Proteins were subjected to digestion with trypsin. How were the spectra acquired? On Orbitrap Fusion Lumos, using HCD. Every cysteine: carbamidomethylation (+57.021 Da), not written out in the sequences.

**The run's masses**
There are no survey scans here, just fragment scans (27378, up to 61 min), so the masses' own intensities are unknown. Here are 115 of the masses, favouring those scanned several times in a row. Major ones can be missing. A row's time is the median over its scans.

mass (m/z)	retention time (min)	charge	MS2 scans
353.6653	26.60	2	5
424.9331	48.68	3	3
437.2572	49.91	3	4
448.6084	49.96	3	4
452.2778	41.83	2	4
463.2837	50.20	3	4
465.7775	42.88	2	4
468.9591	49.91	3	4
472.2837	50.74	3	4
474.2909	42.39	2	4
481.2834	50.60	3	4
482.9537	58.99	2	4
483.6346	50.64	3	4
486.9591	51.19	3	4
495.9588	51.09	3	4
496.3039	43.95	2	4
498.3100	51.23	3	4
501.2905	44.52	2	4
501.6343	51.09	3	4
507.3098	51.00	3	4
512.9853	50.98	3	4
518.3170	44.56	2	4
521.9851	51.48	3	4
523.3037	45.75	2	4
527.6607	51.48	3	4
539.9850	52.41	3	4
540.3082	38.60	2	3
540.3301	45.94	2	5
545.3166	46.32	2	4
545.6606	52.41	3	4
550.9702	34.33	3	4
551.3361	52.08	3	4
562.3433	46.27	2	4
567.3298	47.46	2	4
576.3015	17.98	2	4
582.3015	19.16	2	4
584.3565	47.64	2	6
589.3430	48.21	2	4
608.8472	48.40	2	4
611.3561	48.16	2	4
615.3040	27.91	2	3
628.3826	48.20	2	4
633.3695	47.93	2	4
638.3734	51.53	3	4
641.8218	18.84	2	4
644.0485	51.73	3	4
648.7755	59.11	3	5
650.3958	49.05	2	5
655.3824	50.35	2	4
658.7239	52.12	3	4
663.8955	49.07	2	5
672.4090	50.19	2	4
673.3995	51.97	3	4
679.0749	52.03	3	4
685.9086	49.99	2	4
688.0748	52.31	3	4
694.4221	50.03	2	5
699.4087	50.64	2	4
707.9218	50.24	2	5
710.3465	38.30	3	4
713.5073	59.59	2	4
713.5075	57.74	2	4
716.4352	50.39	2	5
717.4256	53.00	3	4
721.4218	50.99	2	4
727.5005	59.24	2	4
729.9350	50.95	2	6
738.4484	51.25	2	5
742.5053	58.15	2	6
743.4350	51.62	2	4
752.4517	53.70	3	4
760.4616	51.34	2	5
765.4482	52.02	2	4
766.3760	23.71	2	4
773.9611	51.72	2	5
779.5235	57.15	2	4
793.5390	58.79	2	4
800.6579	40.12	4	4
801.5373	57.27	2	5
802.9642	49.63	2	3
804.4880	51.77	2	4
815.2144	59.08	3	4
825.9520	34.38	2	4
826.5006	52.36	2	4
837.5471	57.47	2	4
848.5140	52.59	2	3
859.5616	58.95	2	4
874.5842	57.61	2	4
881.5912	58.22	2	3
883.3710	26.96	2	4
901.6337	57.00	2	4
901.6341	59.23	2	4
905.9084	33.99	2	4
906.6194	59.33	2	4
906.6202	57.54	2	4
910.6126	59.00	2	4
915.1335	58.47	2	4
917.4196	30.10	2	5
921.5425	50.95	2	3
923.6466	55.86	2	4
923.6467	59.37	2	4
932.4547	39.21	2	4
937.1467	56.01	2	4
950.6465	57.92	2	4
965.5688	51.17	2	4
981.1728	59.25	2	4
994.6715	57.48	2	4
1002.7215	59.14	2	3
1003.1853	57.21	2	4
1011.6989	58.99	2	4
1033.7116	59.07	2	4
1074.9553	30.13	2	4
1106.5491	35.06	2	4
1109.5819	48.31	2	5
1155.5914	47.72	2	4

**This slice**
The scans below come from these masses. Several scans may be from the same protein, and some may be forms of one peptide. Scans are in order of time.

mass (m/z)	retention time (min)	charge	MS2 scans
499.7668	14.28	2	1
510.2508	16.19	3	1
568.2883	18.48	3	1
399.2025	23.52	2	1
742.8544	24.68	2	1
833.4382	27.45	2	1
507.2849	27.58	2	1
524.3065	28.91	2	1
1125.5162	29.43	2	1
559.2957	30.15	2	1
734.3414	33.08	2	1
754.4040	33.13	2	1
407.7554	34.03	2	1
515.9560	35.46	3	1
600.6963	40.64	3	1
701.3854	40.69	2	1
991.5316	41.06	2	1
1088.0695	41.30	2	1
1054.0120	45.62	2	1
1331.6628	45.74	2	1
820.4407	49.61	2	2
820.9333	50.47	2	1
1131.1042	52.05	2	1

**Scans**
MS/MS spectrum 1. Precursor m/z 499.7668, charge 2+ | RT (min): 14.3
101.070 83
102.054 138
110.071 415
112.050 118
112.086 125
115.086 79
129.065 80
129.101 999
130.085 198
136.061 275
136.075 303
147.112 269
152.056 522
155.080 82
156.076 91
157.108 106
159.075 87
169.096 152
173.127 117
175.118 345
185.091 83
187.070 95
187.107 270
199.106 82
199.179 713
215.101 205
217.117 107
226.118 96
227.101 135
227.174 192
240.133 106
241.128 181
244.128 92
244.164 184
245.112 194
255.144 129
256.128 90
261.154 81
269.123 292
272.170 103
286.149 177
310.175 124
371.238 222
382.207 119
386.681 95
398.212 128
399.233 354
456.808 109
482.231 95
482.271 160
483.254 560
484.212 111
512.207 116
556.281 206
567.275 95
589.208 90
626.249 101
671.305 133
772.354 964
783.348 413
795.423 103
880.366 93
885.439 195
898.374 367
Peak annotations: 110.071 imm. H, 129.101 y1-H2O, 130.085 y1-NH3, 147.112 y1, 199.179 a2, 227.174 b2, 244.128 y2-NH3, 261.154 y2, 386.681 y7++, 398.212 y3, 556.281 y5, 671.305 y6, 772.354 y7, 885.439 y8
Shortlist:
* ILTDSAHNK: near certain, 99%

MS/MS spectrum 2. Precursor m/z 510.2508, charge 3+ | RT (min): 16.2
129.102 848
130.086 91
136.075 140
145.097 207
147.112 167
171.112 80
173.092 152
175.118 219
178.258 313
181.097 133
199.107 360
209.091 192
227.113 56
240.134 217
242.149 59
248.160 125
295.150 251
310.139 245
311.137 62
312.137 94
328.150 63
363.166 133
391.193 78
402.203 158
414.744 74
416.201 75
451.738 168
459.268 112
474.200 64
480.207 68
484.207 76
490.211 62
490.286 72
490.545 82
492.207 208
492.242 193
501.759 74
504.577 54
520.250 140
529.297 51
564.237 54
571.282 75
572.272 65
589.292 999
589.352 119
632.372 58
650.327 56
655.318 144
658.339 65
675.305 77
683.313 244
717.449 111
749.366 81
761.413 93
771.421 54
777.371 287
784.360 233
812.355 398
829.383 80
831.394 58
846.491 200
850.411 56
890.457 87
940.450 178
Peak annotations: 136.075 imm. Y, 175.118 y1, 227.113 b2-NH3, 295.150 y5++, 391.193 y3, 492.242 y4, 504.577 precursor-NH3+++, 520.250 b4, 571.282 y5-H2O, 589.292 y5, 655.318 a5, 683.313 b5, 784.360 a6, 812.355 b6, 940.450 b7
Shortlist:
* SREFYEKPTSER: near certain, 99%

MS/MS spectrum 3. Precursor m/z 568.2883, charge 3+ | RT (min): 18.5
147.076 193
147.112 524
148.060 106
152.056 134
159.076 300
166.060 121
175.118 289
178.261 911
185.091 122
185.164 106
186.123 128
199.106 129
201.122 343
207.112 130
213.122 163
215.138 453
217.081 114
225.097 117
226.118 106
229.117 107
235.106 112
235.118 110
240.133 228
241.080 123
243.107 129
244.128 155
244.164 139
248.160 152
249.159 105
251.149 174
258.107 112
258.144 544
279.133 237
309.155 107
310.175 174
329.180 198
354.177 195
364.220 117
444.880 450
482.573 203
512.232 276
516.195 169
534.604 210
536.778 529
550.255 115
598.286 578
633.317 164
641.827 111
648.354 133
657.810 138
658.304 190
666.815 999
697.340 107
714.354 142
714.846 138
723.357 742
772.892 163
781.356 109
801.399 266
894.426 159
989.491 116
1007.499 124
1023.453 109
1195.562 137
Peak annotations: 147.076 y2-NH3++, 147.112 y1, 159.076 b2, 201.122 int(DL-CO), 225.097 int(HS), 229.117 int(DL), 240.133 b3-H2O, 243.107 int(NQ), 251.149 int(IH), 258.144 b3, 310.175 y2, 482.573 y12+++, 534.604 y14+++, 598.286 y10++, 633.317 b12++, 657.810 y11-H2O++, 658.304 y11-NH3++, 666.815 y11++, 697.340 b13++, 714.354 y12-H2O++, 714.846 y12-NH3++, 723.357 y12++, 772.892 y13++, 801.399 y14++, 1195.562 y10
Shortlist:
* TGVIHSGRDDLNQYK: near certain, 99%

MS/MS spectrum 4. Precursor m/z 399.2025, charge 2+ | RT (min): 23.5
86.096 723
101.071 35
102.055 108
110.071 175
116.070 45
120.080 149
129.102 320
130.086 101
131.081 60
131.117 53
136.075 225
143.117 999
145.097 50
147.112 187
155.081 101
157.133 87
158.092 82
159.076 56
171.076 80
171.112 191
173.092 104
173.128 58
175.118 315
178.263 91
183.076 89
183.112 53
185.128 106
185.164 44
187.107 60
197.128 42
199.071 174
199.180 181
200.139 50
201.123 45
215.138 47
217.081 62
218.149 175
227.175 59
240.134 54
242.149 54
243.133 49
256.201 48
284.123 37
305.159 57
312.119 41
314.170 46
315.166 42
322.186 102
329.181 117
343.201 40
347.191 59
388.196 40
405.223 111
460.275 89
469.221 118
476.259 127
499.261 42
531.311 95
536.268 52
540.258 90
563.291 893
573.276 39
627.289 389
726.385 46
Peak annotations: 86.096 imm. L/I, 120.080 imm. F, 131.081 int(SA-CO), 143.117 a2, 158.092 y1-NH3, 159.076 int(SA), 171.112 b2, 173.128 int(LS-CO), 175.118 y1, 183.112 int(LS-H2O), 201.123 int(LS), 240.134 b3-H2O, 305.159 y2-NH3, 322.186 y2, 329.181 b4, 405.223 y3-CH4SO, 469.221 y3, 476.259 y4-CH4SO, 540.258 y4, 563.291 y5-CH4SO, 627.289 y5
Shortlist:
* GLSAM[Oxidation]FR: near certain, 98%

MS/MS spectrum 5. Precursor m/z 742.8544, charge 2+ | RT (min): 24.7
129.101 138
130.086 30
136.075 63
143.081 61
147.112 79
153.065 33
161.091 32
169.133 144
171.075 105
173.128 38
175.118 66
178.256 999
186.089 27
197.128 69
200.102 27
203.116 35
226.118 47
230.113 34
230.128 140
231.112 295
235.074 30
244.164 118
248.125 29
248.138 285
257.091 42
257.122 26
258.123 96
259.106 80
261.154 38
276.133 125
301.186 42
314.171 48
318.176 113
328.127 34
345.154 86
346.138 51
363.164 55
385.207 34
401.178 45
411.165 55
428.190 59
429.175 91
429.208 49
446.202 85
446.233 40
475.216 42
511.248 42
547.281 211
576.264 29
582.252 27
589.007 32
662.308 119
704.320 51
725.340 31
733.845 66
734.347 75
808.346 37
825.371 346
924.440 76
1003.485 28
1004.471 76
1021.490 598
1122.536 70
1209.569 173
Peak annotations: 129.101 y1-H2O, 130.086 y1-NH3, 136.075 imm. Y, 147.112 y1, 169.133 int(PV-CO), 197.128 int(PV), 230.113 int(TQ), 248.138 a2, 258.123 b2-H2O, 259.106 b2-NH3, 261.154 y2, 276.133 b2, 318.176 y3, 345.154 b3-H2O, 346.138 b3-NH3, 363.164 b3, 385.207 int(STPV), 401.178 int(TQGN), 429.208 y4-NH3, 446.202 b4-H2O, 446.233 y4, 475.216 int(PVYD), 511.248 y9++, 547.281 y5, 576.264 int(PVYDT), 662.308 y6, 704.320 int(PVYDTQ), 733.845 precursor-H2O++, 734.347 precursor-H2O++ 13C, 808.346 y7-NH3, 825.371 y7, 924.440 y8, 1003.485 y9-H2O, 1004.471 y9-NH3, 1021.490 y9, 1122.536 y10, 1209.569 y11
Shortlist:
* QFSTPVYDTQGNK: near certain, 99%

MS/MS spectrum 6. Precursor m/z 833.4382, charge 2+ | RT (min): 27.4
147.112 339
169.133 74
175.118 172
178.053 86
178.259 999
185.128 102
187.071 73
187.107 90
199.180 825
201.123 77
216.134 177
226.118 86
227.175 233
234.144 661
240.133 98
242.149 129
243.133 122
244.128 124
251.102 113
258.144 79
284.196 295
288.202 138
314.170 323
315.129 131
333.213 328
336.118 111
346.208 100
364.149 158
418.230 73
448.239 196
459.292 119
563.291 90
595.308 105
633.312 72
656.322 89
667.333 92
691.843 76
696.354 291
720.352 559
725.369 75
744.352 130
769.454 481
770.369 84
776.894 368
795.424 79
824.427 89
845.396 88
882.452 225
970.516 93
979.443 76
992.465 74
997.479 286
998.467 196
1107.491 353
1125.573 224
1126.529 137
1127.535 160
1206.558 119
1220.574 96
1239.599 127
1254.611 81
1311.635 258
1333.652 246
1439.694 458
Peak annotations: 147.112 y1, 187.071 int(GE), 187.107 int(SV), 199.180 a2, 201.123 int(VT), 216.134 y2-H2O, 227.175 b2, 234.144 y2, 240.133 int(EK-H2O), 242.149 int(IGA), 244.128 int(KD), 258.144 int(EK), 284.196 b3, 315.129 int(GAGE), 333.213 y3, 364.149 int(TFD), 448.239 y4, 563.291 y10++, 595.308 y5, 656.322 y12++, 667.333 b13++, 691.843 y13++, 696.354 y6, 720.352 y14++, 776.894 y15++, 795.424 y7, 824.427 precursor-H2O++, 882.452 y8, 970.516 b10, 997.479 y9, 1125.573 y10, 1254.611 y11, 1311.635 y12, 1333.652 b13, 1439.694 y14
Shortlist:
* IIGAGEKDSVTFDVSK: near certain, 99%
Likely interfering peptide: LEAILQASDGHNLER, charge 2, m/z 833.43; its peaks: 175.118 y1, 243.133 b2, 314.170 b3, 725.369 y6, 998.467 y9, 1239.599 y11

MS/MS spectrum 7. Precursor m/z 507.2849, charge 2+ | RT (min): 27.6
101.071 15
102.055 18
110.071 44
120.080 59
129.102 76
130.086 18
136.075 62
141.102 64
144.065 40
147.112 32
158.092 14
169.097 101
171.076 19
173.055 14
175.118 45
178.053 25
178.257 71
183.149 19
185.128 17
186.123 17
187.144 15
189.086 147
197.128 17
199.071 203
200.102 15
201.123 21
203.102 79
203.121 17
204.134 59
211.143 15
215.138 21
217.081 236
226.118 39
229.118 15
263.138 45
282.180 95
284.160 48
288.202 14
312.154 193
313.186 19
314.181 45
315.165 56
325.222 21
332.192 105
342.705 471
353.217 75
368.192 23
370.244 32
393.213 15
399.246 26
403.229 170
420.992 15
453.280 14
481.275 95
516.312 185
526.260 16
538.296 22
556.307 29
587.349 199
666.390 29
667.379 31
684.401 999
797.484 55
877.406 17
Peak annotations: 101.071 imm. Q, 129.102 y1-H2O, 130.086 y1-NH3, 141.102 int(PA-CO), 147.112 y1, 169.097 int(PA), 183.149 int(LP-CO), 185.128 int(AL), 186.123 y2-H2O, 187.144 int(TL-CO), 189.086 a2, 197.128 int(TL-H2O), 199.071 b2-H2O, 200.102 int(AQ), 204.134 y2, 211.143 int(LP), 215.138 int(TL), 217.081 b2, 282.180 int(LPA), 312.154 b3-H2O, 313.186 int(LAQ), 314.181 y3-H2O, 315.165 y3-NH3, 332.192 y3, 342.705 y7++, 353.217 int(PALA), 399.246 y8++, 403.229 y4, 481.275 int(PALAQ), 516.312 y5, 538.296 int(PALAQG), 587.349 y6, 667.379 y7-NH3, 684.401 y7, 797.484 y8
Shortlist:
* DTLPALAQGK: near certain, 99%

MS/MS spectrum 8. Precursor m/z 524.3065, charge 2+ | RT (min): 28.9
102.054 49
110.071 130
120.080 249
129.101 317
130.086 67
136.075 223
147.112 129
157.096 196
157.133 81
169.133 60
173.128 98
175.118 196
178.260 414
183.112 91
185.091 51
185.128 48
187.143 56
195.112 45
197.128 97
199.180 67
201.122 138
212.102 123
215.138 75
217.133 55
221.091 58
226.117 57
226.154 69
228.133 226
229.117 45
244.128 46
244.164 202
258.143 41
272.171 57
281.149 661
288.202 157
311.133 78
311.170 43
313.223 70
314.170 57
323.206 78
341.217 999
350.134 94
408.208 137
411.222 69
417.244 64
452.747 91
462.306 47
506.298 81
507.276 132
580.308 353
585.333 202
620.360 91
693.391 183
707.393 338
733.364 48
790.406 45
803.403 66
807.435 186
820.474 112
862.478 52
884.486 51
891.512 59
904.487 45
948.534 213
Peak annotations: 129.101 a2, 130.086 y1-NH3, 147.112 y1, 157.096 b2, 228.133 b3, 313.223 a4, 323.206 b4-H2O, 341.217 b4, 408.208 y4, 507.276 y5, 620.360 y6, 707.393 y7, 820.474 y8, 891.512 y9, 948.534 y10
Shortlist:
* VGALSIVSSSK: near certain, 99%

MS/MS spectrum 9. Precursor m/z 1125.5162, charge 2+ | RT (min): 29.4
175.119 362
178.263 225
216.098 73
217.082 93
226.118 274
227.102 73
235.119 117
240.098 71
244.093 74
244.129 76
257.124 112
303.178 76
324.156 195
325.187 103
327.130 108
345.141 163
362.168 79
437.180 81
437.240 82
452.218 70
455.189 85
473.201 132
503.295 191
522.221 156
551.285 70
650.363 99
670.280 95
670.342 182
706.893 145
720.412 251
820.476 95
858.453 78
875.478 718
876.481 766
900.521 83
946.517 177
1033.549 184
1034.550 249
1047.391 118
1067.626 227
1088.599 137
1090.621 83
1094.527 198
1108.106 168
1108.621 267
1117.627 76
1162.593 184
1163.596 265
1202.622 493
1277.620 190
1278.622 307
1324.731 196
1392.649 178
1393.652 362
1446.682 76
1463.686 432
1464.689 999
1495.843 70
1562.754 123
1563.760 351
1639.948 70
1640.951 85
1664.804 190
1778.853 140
Peak annotations: 175.119 y1, 217.082 b2, 303.178 y2, 327.130 b3-H2O, 345.141 b3, 455.189 b4-H2O, 473.201 b4, 503.295 y4, 650.363 y5, 670.280 b6-H2O, 858.453 y7-NH3, 875.478 y7, 876.481 y7 13C, 946.517 y8, 1033.549 y9, 1162.593 y10, 1163.596 y10 13C, 1277.620 y11, 1392.649 y12, 1463.686 y13, 1562.754 y14
Shortlist:
* TDQQNTVADDESAPQFSLQR: near certain, 99%

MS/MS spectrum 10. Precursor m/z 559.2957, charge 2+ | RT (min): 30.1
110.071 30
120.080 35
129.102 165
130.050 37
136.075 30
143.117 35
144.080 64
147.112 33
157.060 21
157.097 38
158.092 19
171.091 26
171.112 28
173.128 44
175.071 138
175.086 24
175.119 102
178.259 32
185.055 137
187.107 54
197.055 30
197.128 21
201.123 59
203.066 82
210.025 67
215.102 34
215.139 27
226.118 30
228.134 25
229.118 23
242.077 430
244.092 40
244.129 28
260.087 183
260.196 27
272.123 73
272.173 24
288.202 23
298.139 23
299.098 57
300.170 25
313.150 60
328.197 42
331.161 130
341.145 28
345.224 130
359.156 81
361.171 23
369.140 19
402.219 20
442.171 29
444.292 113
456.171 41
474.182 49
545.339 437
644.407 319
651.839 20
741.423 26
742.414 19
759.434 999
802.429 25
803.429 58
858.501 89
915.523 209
Peak annotations: 129.102 int(GV-CO), 143.117 int(GL-CO), 157.097 int(GV), 158.092 y1-NH3, 171.112 int(GL), 173.128 int(VT-CO), 175.071 a2, 175.119 y1, 185.055 b2-H2O, 187.107 int(VD-CO), 201.123 int(VT), 203.066 b2, 215.102 int(VD), 226.118 int(SGV-H2O), 242.077 b3-H2O, 244.129 int(SGV), 260.087 b3, 272.123 int(GVD), 288.202 y2, 328.197 y3-NH3, 331.161 a4, 341.145 b4-H2O, 345.224 y3, 359.156 b4, 444.292 y4, 456.171 b5-H2O, 474.182 b5, 545.339 y5, 644.407 y6, 741.423 y7-H2O, 742.414 y7-NH3, 759.434 y7, 858.501 y8, 915.523 y9
Shortlist:
* DSGVDVTVGLR: near certain, 99%

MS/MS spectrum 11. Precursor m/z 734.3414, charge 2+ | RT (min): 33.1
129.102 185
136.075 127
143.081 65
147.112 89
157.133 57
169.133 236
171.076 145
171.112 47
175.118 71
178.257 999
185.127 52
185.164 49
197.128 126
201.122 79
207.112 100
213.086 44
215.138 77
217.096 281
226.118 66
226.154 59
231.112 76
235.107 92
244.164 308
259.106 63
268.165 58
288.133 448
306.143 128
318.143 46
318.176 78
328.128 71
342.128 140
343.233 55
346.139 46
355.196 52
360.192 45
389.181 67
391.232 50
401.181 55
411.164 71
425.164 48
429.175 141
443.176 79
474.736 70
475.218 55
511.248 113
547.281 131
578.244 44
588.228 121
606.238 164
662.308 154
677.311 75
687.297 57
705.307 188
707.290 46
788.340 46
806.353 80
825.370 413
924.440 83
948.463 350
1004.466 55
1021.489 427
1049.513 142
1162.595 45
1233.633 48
Against scan 5, this peptide measures about 17.03 Da lighter. Recurring here: that scan's y1, y3, y5, y6, y7, y8, y9 and y9++. Moved by the same mass: scan 5's b2 to 259.106, b3 to 346.139.
Peak annotations: 129.102 y1-H2O, 136.075 imm. Y, 147.112 y1, 231.112 a2, 259.106 b2, 318.143 a3, 318.176 y3, 328.128 b3-H2O, 346.139 b3, 360.192 int(PVY), 429.175 b4-H2O, 475.218 int(PVYD), 511.248 y9++, 547.281 y5, 662.308 y6, 825.370 y7, 924.440 y8, 1004.466 y9-NH3, 1021.489 y9
Shortlist:
* [Gln->pyro-Glu]-QFSTPVYDTQGNK: near certain, 99%

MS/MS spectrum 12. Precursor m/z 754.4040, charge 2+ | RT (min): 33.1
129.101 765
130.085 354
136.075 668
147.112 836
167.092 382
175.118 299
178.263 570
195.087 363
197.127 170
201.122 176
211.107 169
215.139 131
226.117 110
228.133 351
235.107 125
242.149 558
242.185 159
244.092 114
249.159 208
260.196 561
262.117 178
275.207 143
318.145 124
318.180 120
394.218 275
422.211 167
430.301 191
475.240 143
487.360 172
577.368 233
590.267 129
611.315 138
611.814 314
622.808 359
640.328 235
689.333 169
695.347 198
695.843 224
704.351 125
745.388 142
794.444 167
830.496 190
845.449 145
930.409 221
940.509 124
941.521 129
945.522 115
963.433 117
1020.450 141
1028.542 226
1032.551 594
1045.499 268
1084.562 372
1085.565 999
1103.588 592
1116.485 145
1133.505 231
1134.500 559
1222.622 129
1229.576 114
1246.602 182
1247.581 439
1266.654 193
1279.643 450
Peak annotations: 129.101 y1-H2O, 130.085 y1-NH3, 136.075 imm. Y, 147.112 y1, 242.149 b3, 275.207 y2, 487.360 y4, 745.388 precursor-H2O++, 830.496 y7, 945.522 y8, 1032.551 y9, 1085.565 y10-H2O, 1103.588 y10, 1266.654 y11
Shortlist:
* GALYASDVEDVLKK: near certain, 99%

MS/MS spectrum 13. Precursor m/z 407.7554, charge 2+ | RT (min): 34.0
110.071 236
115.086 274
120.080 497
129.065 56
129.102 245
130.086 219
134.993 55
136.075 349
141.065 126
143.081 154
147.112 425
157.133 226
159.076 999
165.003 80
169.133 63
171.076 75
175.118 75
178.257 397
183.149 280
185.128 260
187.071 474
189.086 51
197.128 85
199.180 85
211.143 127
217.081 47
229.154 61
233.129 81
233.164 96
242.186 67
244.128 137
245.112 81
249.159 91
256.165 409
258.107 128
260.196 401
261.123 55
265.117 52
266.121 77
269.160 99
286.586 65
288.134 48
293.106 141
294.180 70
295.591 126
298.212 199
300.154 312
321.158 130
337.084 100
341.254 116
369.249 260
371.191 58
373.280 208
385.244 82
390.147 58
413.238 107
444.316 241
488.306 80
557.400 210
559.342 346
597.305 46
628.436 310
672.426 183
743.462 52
Peak annotations: 115.086 a2, 129.102 y1-H2O, 130.086 y1-NH3, 143.081 b2, 147.112 y1, 242.186 y2-H2O, 256.165 b3, 260.196 y2, 300.154 int(IAD), 371.191 int(AIAD), 373.280 y3, 413.238 int(IADI), 488.306 y4, 559.342 y5, 672.426 y6, 743.462 y7
Shortlist:
* AAIADILK: very likely, 90%
* AALADILK: long shot, 5%
Protein: F-box only protein 15 (FBXO15, Q8NCQ5)

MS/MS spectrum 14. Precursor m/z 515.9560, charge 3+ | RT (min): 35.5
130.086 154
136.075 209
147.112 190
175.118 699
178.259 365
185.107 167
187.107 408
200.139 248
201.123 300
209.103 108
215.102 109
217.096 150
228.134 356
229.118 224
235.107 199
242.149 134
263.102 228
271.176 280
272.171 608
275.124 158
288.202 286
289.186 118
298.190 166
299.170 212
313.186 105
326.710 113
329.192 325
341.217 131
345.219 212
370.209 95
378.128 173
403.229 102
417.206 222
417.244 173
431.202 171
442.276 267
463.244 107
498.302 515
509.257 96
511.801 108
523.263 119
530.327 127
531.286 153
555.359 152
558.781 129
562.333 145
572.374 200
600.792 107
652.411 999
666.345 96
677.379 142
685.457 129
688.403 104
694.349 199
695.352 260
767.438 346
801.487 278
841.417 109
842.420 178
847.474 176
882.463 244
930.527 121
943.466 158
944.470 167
Peak annotations: 130.086 y1-NH3, 147.112 y1, 187.107 a2, 215.102 b2, 431.202 b8++, 523.263 b10++, 558.781 b11++, 562.333 y11++, 572.374 y6, 685.457 y7
Shortlist:
* DVAHFGPHLAALGLK: very likely, 90%

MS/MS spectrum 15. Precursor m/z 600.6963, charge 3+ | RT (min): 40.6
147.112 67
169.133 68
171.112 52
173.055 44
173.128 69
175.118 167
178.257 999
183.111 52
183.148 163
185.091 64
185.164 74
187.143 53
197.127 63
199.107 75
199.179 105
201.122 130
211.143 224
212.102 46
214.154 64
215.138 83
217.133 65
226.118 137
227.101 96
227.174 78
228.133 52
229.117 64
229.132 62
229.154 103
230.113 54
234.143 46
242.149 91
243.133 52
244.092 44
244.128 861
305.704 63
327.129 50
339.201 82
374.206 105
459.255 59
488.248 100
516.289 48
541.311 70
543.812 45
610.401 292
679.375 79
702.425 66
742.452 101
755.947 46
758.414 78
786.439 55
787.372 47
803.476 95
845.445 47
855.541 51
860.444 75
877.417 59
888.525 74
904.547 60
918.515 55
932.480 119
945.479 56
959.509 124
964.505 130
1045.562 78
Peak annotations: 175.118 y1, 305.704 y5++, 610.401 y5, 679.375 b6, 964.505 b9
Shortlist:
* HVIVTEVADLLPPLKR: very likely, 90%

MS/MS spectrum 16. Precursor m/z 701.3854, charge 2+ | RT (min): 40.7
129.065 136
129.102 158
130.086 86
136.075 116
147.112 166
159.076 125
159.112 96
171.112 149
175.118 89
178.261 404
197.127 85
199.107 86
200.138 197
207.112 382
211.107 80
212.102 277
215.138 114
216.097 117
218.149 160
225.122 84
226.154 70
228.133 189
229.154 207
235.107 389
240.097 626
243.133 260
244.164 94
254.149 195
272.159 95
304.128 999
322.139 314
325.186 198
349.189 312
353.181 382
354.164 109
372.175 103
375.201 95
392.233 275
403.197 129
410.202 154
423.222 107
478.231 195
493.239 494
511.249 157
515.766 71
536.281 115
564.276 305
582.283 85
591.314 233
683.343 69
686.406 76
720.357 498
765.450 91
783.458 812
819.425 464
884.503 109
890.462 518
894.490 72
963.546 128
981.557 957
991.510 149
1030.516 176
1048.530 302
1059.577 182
Peak annotations: 129.102 y1-H2O, 130.086 y1-NH3, 147.112 y1, 207.112 a2, 235.107 b2, 304.128 b3-H2O, 322.139 b3, 392.233 y7++, 403.197 b4-H2O, 423.222 int(PPLD), 686.406 y6, 765.450 y7-H2O, 783.458 y7, 884.503 y8, 963.546 y9-H2O, 981.557 y9
Shortlist:
* SFSVPTPPLDTLK: near certain, 99%

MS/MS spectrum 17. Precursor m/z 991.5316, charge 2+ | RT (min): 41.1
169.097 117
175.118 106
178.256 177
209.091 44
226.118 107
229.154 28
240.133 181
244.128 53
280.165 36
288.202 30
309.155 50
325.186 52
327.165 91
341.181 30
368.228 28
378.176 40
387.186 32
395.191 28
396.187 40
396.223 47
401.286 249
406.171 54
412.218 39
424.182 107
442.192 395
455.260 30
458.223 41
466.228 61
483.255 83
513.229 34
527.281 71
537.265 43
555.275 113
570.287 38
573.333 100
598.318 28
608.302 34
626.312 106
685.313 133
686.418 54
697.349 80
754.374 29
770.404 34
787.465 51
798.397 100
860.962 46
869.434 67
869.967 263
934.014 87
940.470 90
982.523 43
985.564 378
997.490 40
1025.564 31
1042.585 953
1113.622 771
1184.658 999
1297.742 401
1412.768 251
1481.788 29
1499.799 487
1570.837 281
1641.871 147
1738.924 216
Peak annotations: 169.097 int(PA), 175.118 y1, 226.118 b2-H2O, 240.133 int(PAA), 244.128 b2, 288.202 y2, 327.165 int(PAAS), 341.181 b3, 368.228 int(KPAA), 387.186 int(ASDI), 395.191 b4-NH3, 401.286 y3, 412.218 b4, 442.192 int(PAASD), 455.260 a5, 466.228 b5-NH3, 483.255 b5, 555.275 int(PAASDI), 570.287 b6, 573.333 y5, 685.313 b7, 686.418 y6, 770.404 a8, 787.465 y7, 798.397 b8, 860.962 y18-H2O++, 869.434 b9, 869.967 y18++, 934.014 y19++, 940.470 b10, 982.523 precursor-H2O++, 985.564 y9, 997.490 b11, 1025.564 y10-NH3, 1042.585 y10, 1113.622 y11, 1184.658 y12, 1297.742 y13, 1412.768 y14, 1481.788 y15-H2O, 1499.799 y15, 1570.837 y16, 1641.871 y17, 1738.924 y18
Shortlist:
* DKPAASDIAAGPTTLGDLLR: near certain, 99%

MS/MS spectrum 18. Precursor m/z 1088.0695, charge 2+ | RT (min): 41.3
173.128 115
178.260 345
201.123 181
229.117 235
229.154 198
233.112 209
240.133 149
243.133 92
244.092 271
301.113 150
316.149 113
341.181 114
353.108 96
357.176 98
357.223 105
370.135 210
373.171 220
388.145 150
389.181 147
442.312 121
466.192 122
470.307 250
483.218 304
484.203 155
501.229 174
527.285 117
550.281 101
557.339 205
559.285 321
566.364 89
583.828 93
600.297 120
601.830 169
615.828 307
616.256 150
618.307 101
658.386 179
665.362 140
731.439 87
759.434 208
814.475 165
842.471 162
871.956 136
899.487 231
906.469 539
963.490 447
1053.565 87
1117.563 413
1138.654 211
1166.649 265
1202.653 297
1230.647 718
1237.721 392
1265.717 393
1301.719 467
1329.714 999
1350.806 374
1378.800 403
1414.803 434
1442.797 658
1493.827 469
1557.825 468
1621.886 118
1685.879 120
Peak annotations: 173.128 int(VT-CO), 201.123 int(VT), 229.117 int(ID), 233.112 y2, 244.092 int(DQ), 301.113 int(DQG), 316.149 int(SLD), 357.176 int(IDQ), 357.223 b3, 373.171 int(GSLD), 388.145 int(DQGS), 442.312 a4, 470.307 b4, 550.281 b11-H2O++, 557.339 b5, 559.285 b11++, 600.297 y6-H2O, 615.828 b12++, 618.307 y6, 658.386 b6, 665.362 b13++, 731.439 a7, 759.434 b7, 842.471 b8-CH4SO, 871.956 b17++, 899.487 b9-CH4SO, 906.469 b8, 963.490 b9, 1053.565 b11-CH4SO, 1117.563 b11, 1166.649 b12-CH4SO, 1202.653 a12, 1230.647 b12, 1265.717 b13-CH4SO, 1301.719 a13, 1329.714 b13, 1378.800 b14-CH4SO, 1414.803 a14, 1442.797 b14, 1493.827 b15-CH4SO, 1557.825 b15, 1621.886 b16-CH4SO, 1685.879 b16
Shortlist:
* RVTLSTTM[Oxidation]GPGLVIDQGSLDV: near certain, 99%

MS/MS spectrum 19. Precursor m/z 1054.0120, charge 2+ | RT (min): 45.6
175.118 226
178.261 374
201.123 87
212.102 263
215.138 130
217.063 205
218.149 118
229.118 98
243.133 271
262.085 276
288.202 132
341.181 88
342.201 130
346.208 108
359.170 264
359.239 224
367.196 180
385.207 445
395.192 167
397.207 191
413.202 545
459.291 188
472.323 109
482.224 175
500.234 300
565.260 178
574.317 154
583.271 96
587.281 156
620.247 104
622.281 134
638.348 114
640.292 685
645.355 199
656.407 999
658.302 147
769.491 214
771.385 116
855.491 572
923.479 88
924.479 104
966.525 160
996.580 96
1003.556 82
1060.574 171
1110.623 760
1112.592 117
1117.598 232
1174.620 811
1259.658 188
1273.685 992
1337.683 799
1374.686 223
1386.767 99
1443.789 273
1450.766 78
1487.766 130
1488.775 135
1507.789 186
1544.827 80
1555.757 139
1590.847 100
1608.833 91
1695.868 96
Peak annotations: 201.123 y2-NH3, 218.149 y2, 262.085 b2, 346.208 y3, 459.291 y4, 574.317 y5, 620.247 b5, 645.355 y6, 855.491 y8, 966.525 y9-NH3, 1112.592 y10, 1259.658 y11, 1374.686 y12, 1487.766 y13, 1488.775 y13 13C
Shortlist:
* M[Oxidation]NPNFLDFEQPIADLQAK: near certain, 99%

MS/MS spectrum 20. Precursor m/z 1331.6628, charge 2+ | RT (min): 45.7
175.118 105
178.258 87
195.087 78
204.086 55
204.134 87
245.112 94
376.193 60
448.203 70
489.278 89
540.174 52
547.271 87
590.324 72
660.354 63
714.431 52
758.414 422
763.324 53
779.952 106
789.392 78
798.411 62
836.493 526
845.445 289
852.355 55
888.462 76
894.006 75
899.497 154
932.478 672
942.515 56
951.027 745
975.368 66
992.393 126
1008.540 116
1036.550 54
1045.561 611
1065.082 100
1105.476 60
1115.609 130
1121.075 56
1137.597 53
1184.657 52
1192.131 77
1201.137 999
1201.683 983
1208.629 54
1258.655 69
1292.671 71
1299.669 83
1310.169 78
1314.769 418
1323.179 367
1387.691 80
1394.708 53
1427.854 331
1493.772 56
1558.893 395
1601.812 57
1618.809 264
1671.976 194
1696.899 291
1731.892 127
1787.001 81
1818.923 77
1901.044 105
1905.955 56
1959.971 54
Peak annotations: 204.134 y2, 489.278 y4, 899.497 y8, 1036.550 y9, 1137.597 y10, 1696.899 y15
Shortlist:
* AQM[Oxidation]N[Deamidated]YDLIPSVIYTHPEIAWVGK: long shot, 25%
* AQ[Deamidated]M[Oxidation]NYDLIPSVIYTHPEIAWVGK: long shot, 15%
* AQM[Oxidation]NYDLIPSVIYTHPEIAWVGK selected as M+1: long shot, 10%
* something unlisted: toss-up, 50%

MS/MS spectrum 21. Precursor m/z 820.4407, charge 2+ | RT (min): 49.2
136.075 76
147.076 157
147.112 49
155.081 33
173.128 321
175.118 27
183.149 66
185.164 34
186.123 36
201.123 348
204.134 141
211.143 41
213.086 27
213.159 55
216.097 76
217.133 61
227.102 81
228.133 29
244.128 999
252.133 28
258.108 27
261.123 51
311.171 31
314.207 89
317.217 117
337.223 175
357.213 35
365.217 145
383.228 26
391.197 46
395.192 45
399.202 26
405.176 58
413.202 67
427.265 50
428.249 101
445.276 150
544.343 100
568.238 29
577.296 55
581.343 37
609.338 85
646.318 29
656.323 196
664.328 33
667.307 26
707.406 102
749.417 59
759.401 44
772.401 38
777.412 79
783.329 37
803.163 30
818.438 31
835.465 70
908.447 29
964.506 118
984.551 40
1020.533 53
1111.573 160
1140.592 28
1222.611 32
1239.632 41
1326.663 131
Peak annotations: 136.075 imm. Y, 147.112 y1, 173.128 a2, 186.123 y2-H2O, 201.123 b2, 204.134 y2, 314.207 b3, 317.217 y3, 383.228 b4-H2O, 391.197 int(QYV), 405.176 int(QFE), 427.265 y4-H2O, 428.249 y4-NH3, 445.276 y4, 544.343 y5, 568.238 int(FEQY), 707.406 y6, 818.438 y7-NH3, 835.465 y7, 964.506 y8, 1111.573 y9, 1222.611 y10-NH3, 1239.632 y10, 1326.663 y11
Shortlist:
* SLLSQFEQYVQLGK: near certain, 99%

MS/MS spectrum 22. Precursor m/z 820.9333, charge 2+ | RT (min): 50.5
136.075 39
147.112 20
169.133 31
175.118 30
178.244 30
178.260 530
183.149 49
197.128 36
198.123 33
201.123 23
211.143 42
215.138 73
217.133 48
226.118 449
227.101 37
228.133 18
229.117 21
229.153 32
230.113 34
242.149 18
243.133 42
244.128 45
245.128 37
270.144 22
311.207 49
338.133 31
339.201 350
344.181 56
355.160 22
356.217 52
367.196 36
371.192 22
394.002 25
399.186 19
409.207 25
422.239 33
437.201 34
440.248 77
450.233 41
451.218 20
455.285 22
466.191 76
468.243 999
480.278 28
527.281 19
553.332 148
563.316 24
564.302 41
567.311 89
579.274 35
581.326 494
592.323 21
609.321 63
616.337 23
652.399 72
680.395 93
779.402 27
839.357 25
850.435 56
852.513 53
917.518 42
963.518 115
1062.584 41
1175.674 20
Peak annotations: 136.075 imm. Y, 175.118 y1, 338.133 b3, 466.191 b4, 579.274 b5, 616.337 y5, 779.402 y6, 850.435 y7, 963.518 y8, 1062.584 y9, 1175.674 y10
Shortlist:
* [Gln->pyro-Glu]-QEPQLVLAYAEQLR: very likely, 90%

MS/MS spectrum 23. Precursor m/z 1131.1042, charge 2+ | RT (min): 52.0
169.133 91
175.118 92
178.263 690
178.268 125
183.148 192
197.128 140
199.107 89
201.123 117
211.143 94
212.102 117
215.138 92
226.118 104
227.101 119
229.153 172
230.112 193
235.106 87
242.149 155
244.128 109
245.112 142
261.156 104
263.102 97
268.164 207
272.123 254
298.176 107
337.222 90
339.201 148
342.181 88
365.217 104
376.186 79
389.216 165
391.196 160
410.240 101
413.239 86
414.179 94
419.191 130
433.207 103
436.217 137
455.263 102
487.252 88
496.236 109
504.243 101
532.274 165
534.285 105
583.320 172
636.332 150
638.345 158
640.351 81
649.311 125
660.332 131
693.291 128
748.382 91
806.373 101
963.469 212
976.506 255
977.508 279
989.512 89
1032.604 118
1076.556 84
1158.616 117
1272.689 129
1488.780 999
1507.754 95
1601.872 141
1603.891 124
Peak annotations: 244.128 a3, 261.156 y3, 272.123 b3, 339.201 int(QIP), 376.186 int(DFI), 389.216 int(FIQ), 391.196 a4, 413.239 int(IPTT), 419.191 b4, 504.243 int(DFIQ), 532.274 b5, 534.285 y6, 649.311 y7, 660.332 b6, 748.382 y8, 963.469 y10, 1076.556 y11, 1272.689 y13-H2O, 1488.780 y15, 1601.872 y16
Shortlist:
* GVDFIQIPTTLLSQVDSSVGGK: near certain, 99%

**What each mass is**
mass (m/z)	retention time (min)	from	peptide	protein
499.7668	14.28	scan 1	ILTDSAHNK	-
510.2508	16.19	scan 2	SREFYEKPTSER	-
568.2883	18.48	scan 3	TGVIHSGRDDLNQYK	-
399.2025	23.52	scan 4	GLSAM[Oxidation]FR	-
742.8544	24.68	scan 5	QFSTPVYDTQGNK	-
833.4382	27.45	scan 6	IIGAGEKDSVTFDVSK	-
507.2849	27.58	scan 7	DTLPALAQGK	-
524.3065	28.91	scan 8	VGALSIVSSSK	-
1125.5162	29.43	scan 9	TDQQNTVADDESAPQFSLQR	-
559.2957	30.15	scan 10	DSGVDVTVGLR	-
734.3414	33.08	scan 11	[Gln->pyro-Glu]-QFSTPVYDTQGNK	-
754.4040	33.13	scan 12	GALYASDVEDVLKK	-
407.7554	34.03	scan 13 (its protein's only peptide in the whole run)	AAIADILK	FBXO15 (rests on one peptide)
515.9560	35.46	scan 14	DVAHFGPHLAALGLK	-
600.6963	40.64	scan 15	HVIVTEVADLLPPLKR	-
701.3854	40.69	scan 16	SFSVPTPPLDTLK	-
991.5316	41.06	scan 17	DKPAASDIAAGPTTLGDLLR	-
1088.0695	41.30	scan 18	RVTLSTTM[Oxidation]GPGLVIDQGSLDV	-
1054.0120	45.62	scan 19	M[Oxidation]NPNFLDFEQPIADLQAK	-
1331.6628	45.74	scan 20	AQM[Oxidation]N[Deamidated]YDLIPSVIYTHPEIAWVGK (only a guess)	-
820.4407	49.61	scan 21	SLLSQFEQYVQLGK	-
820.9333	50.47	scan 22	[Gln->pyro-Glu]-QEPQLVLAYAEQLR	-
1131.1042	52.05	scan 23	GVDFIQIPTTLLSQVDSSVGGK	-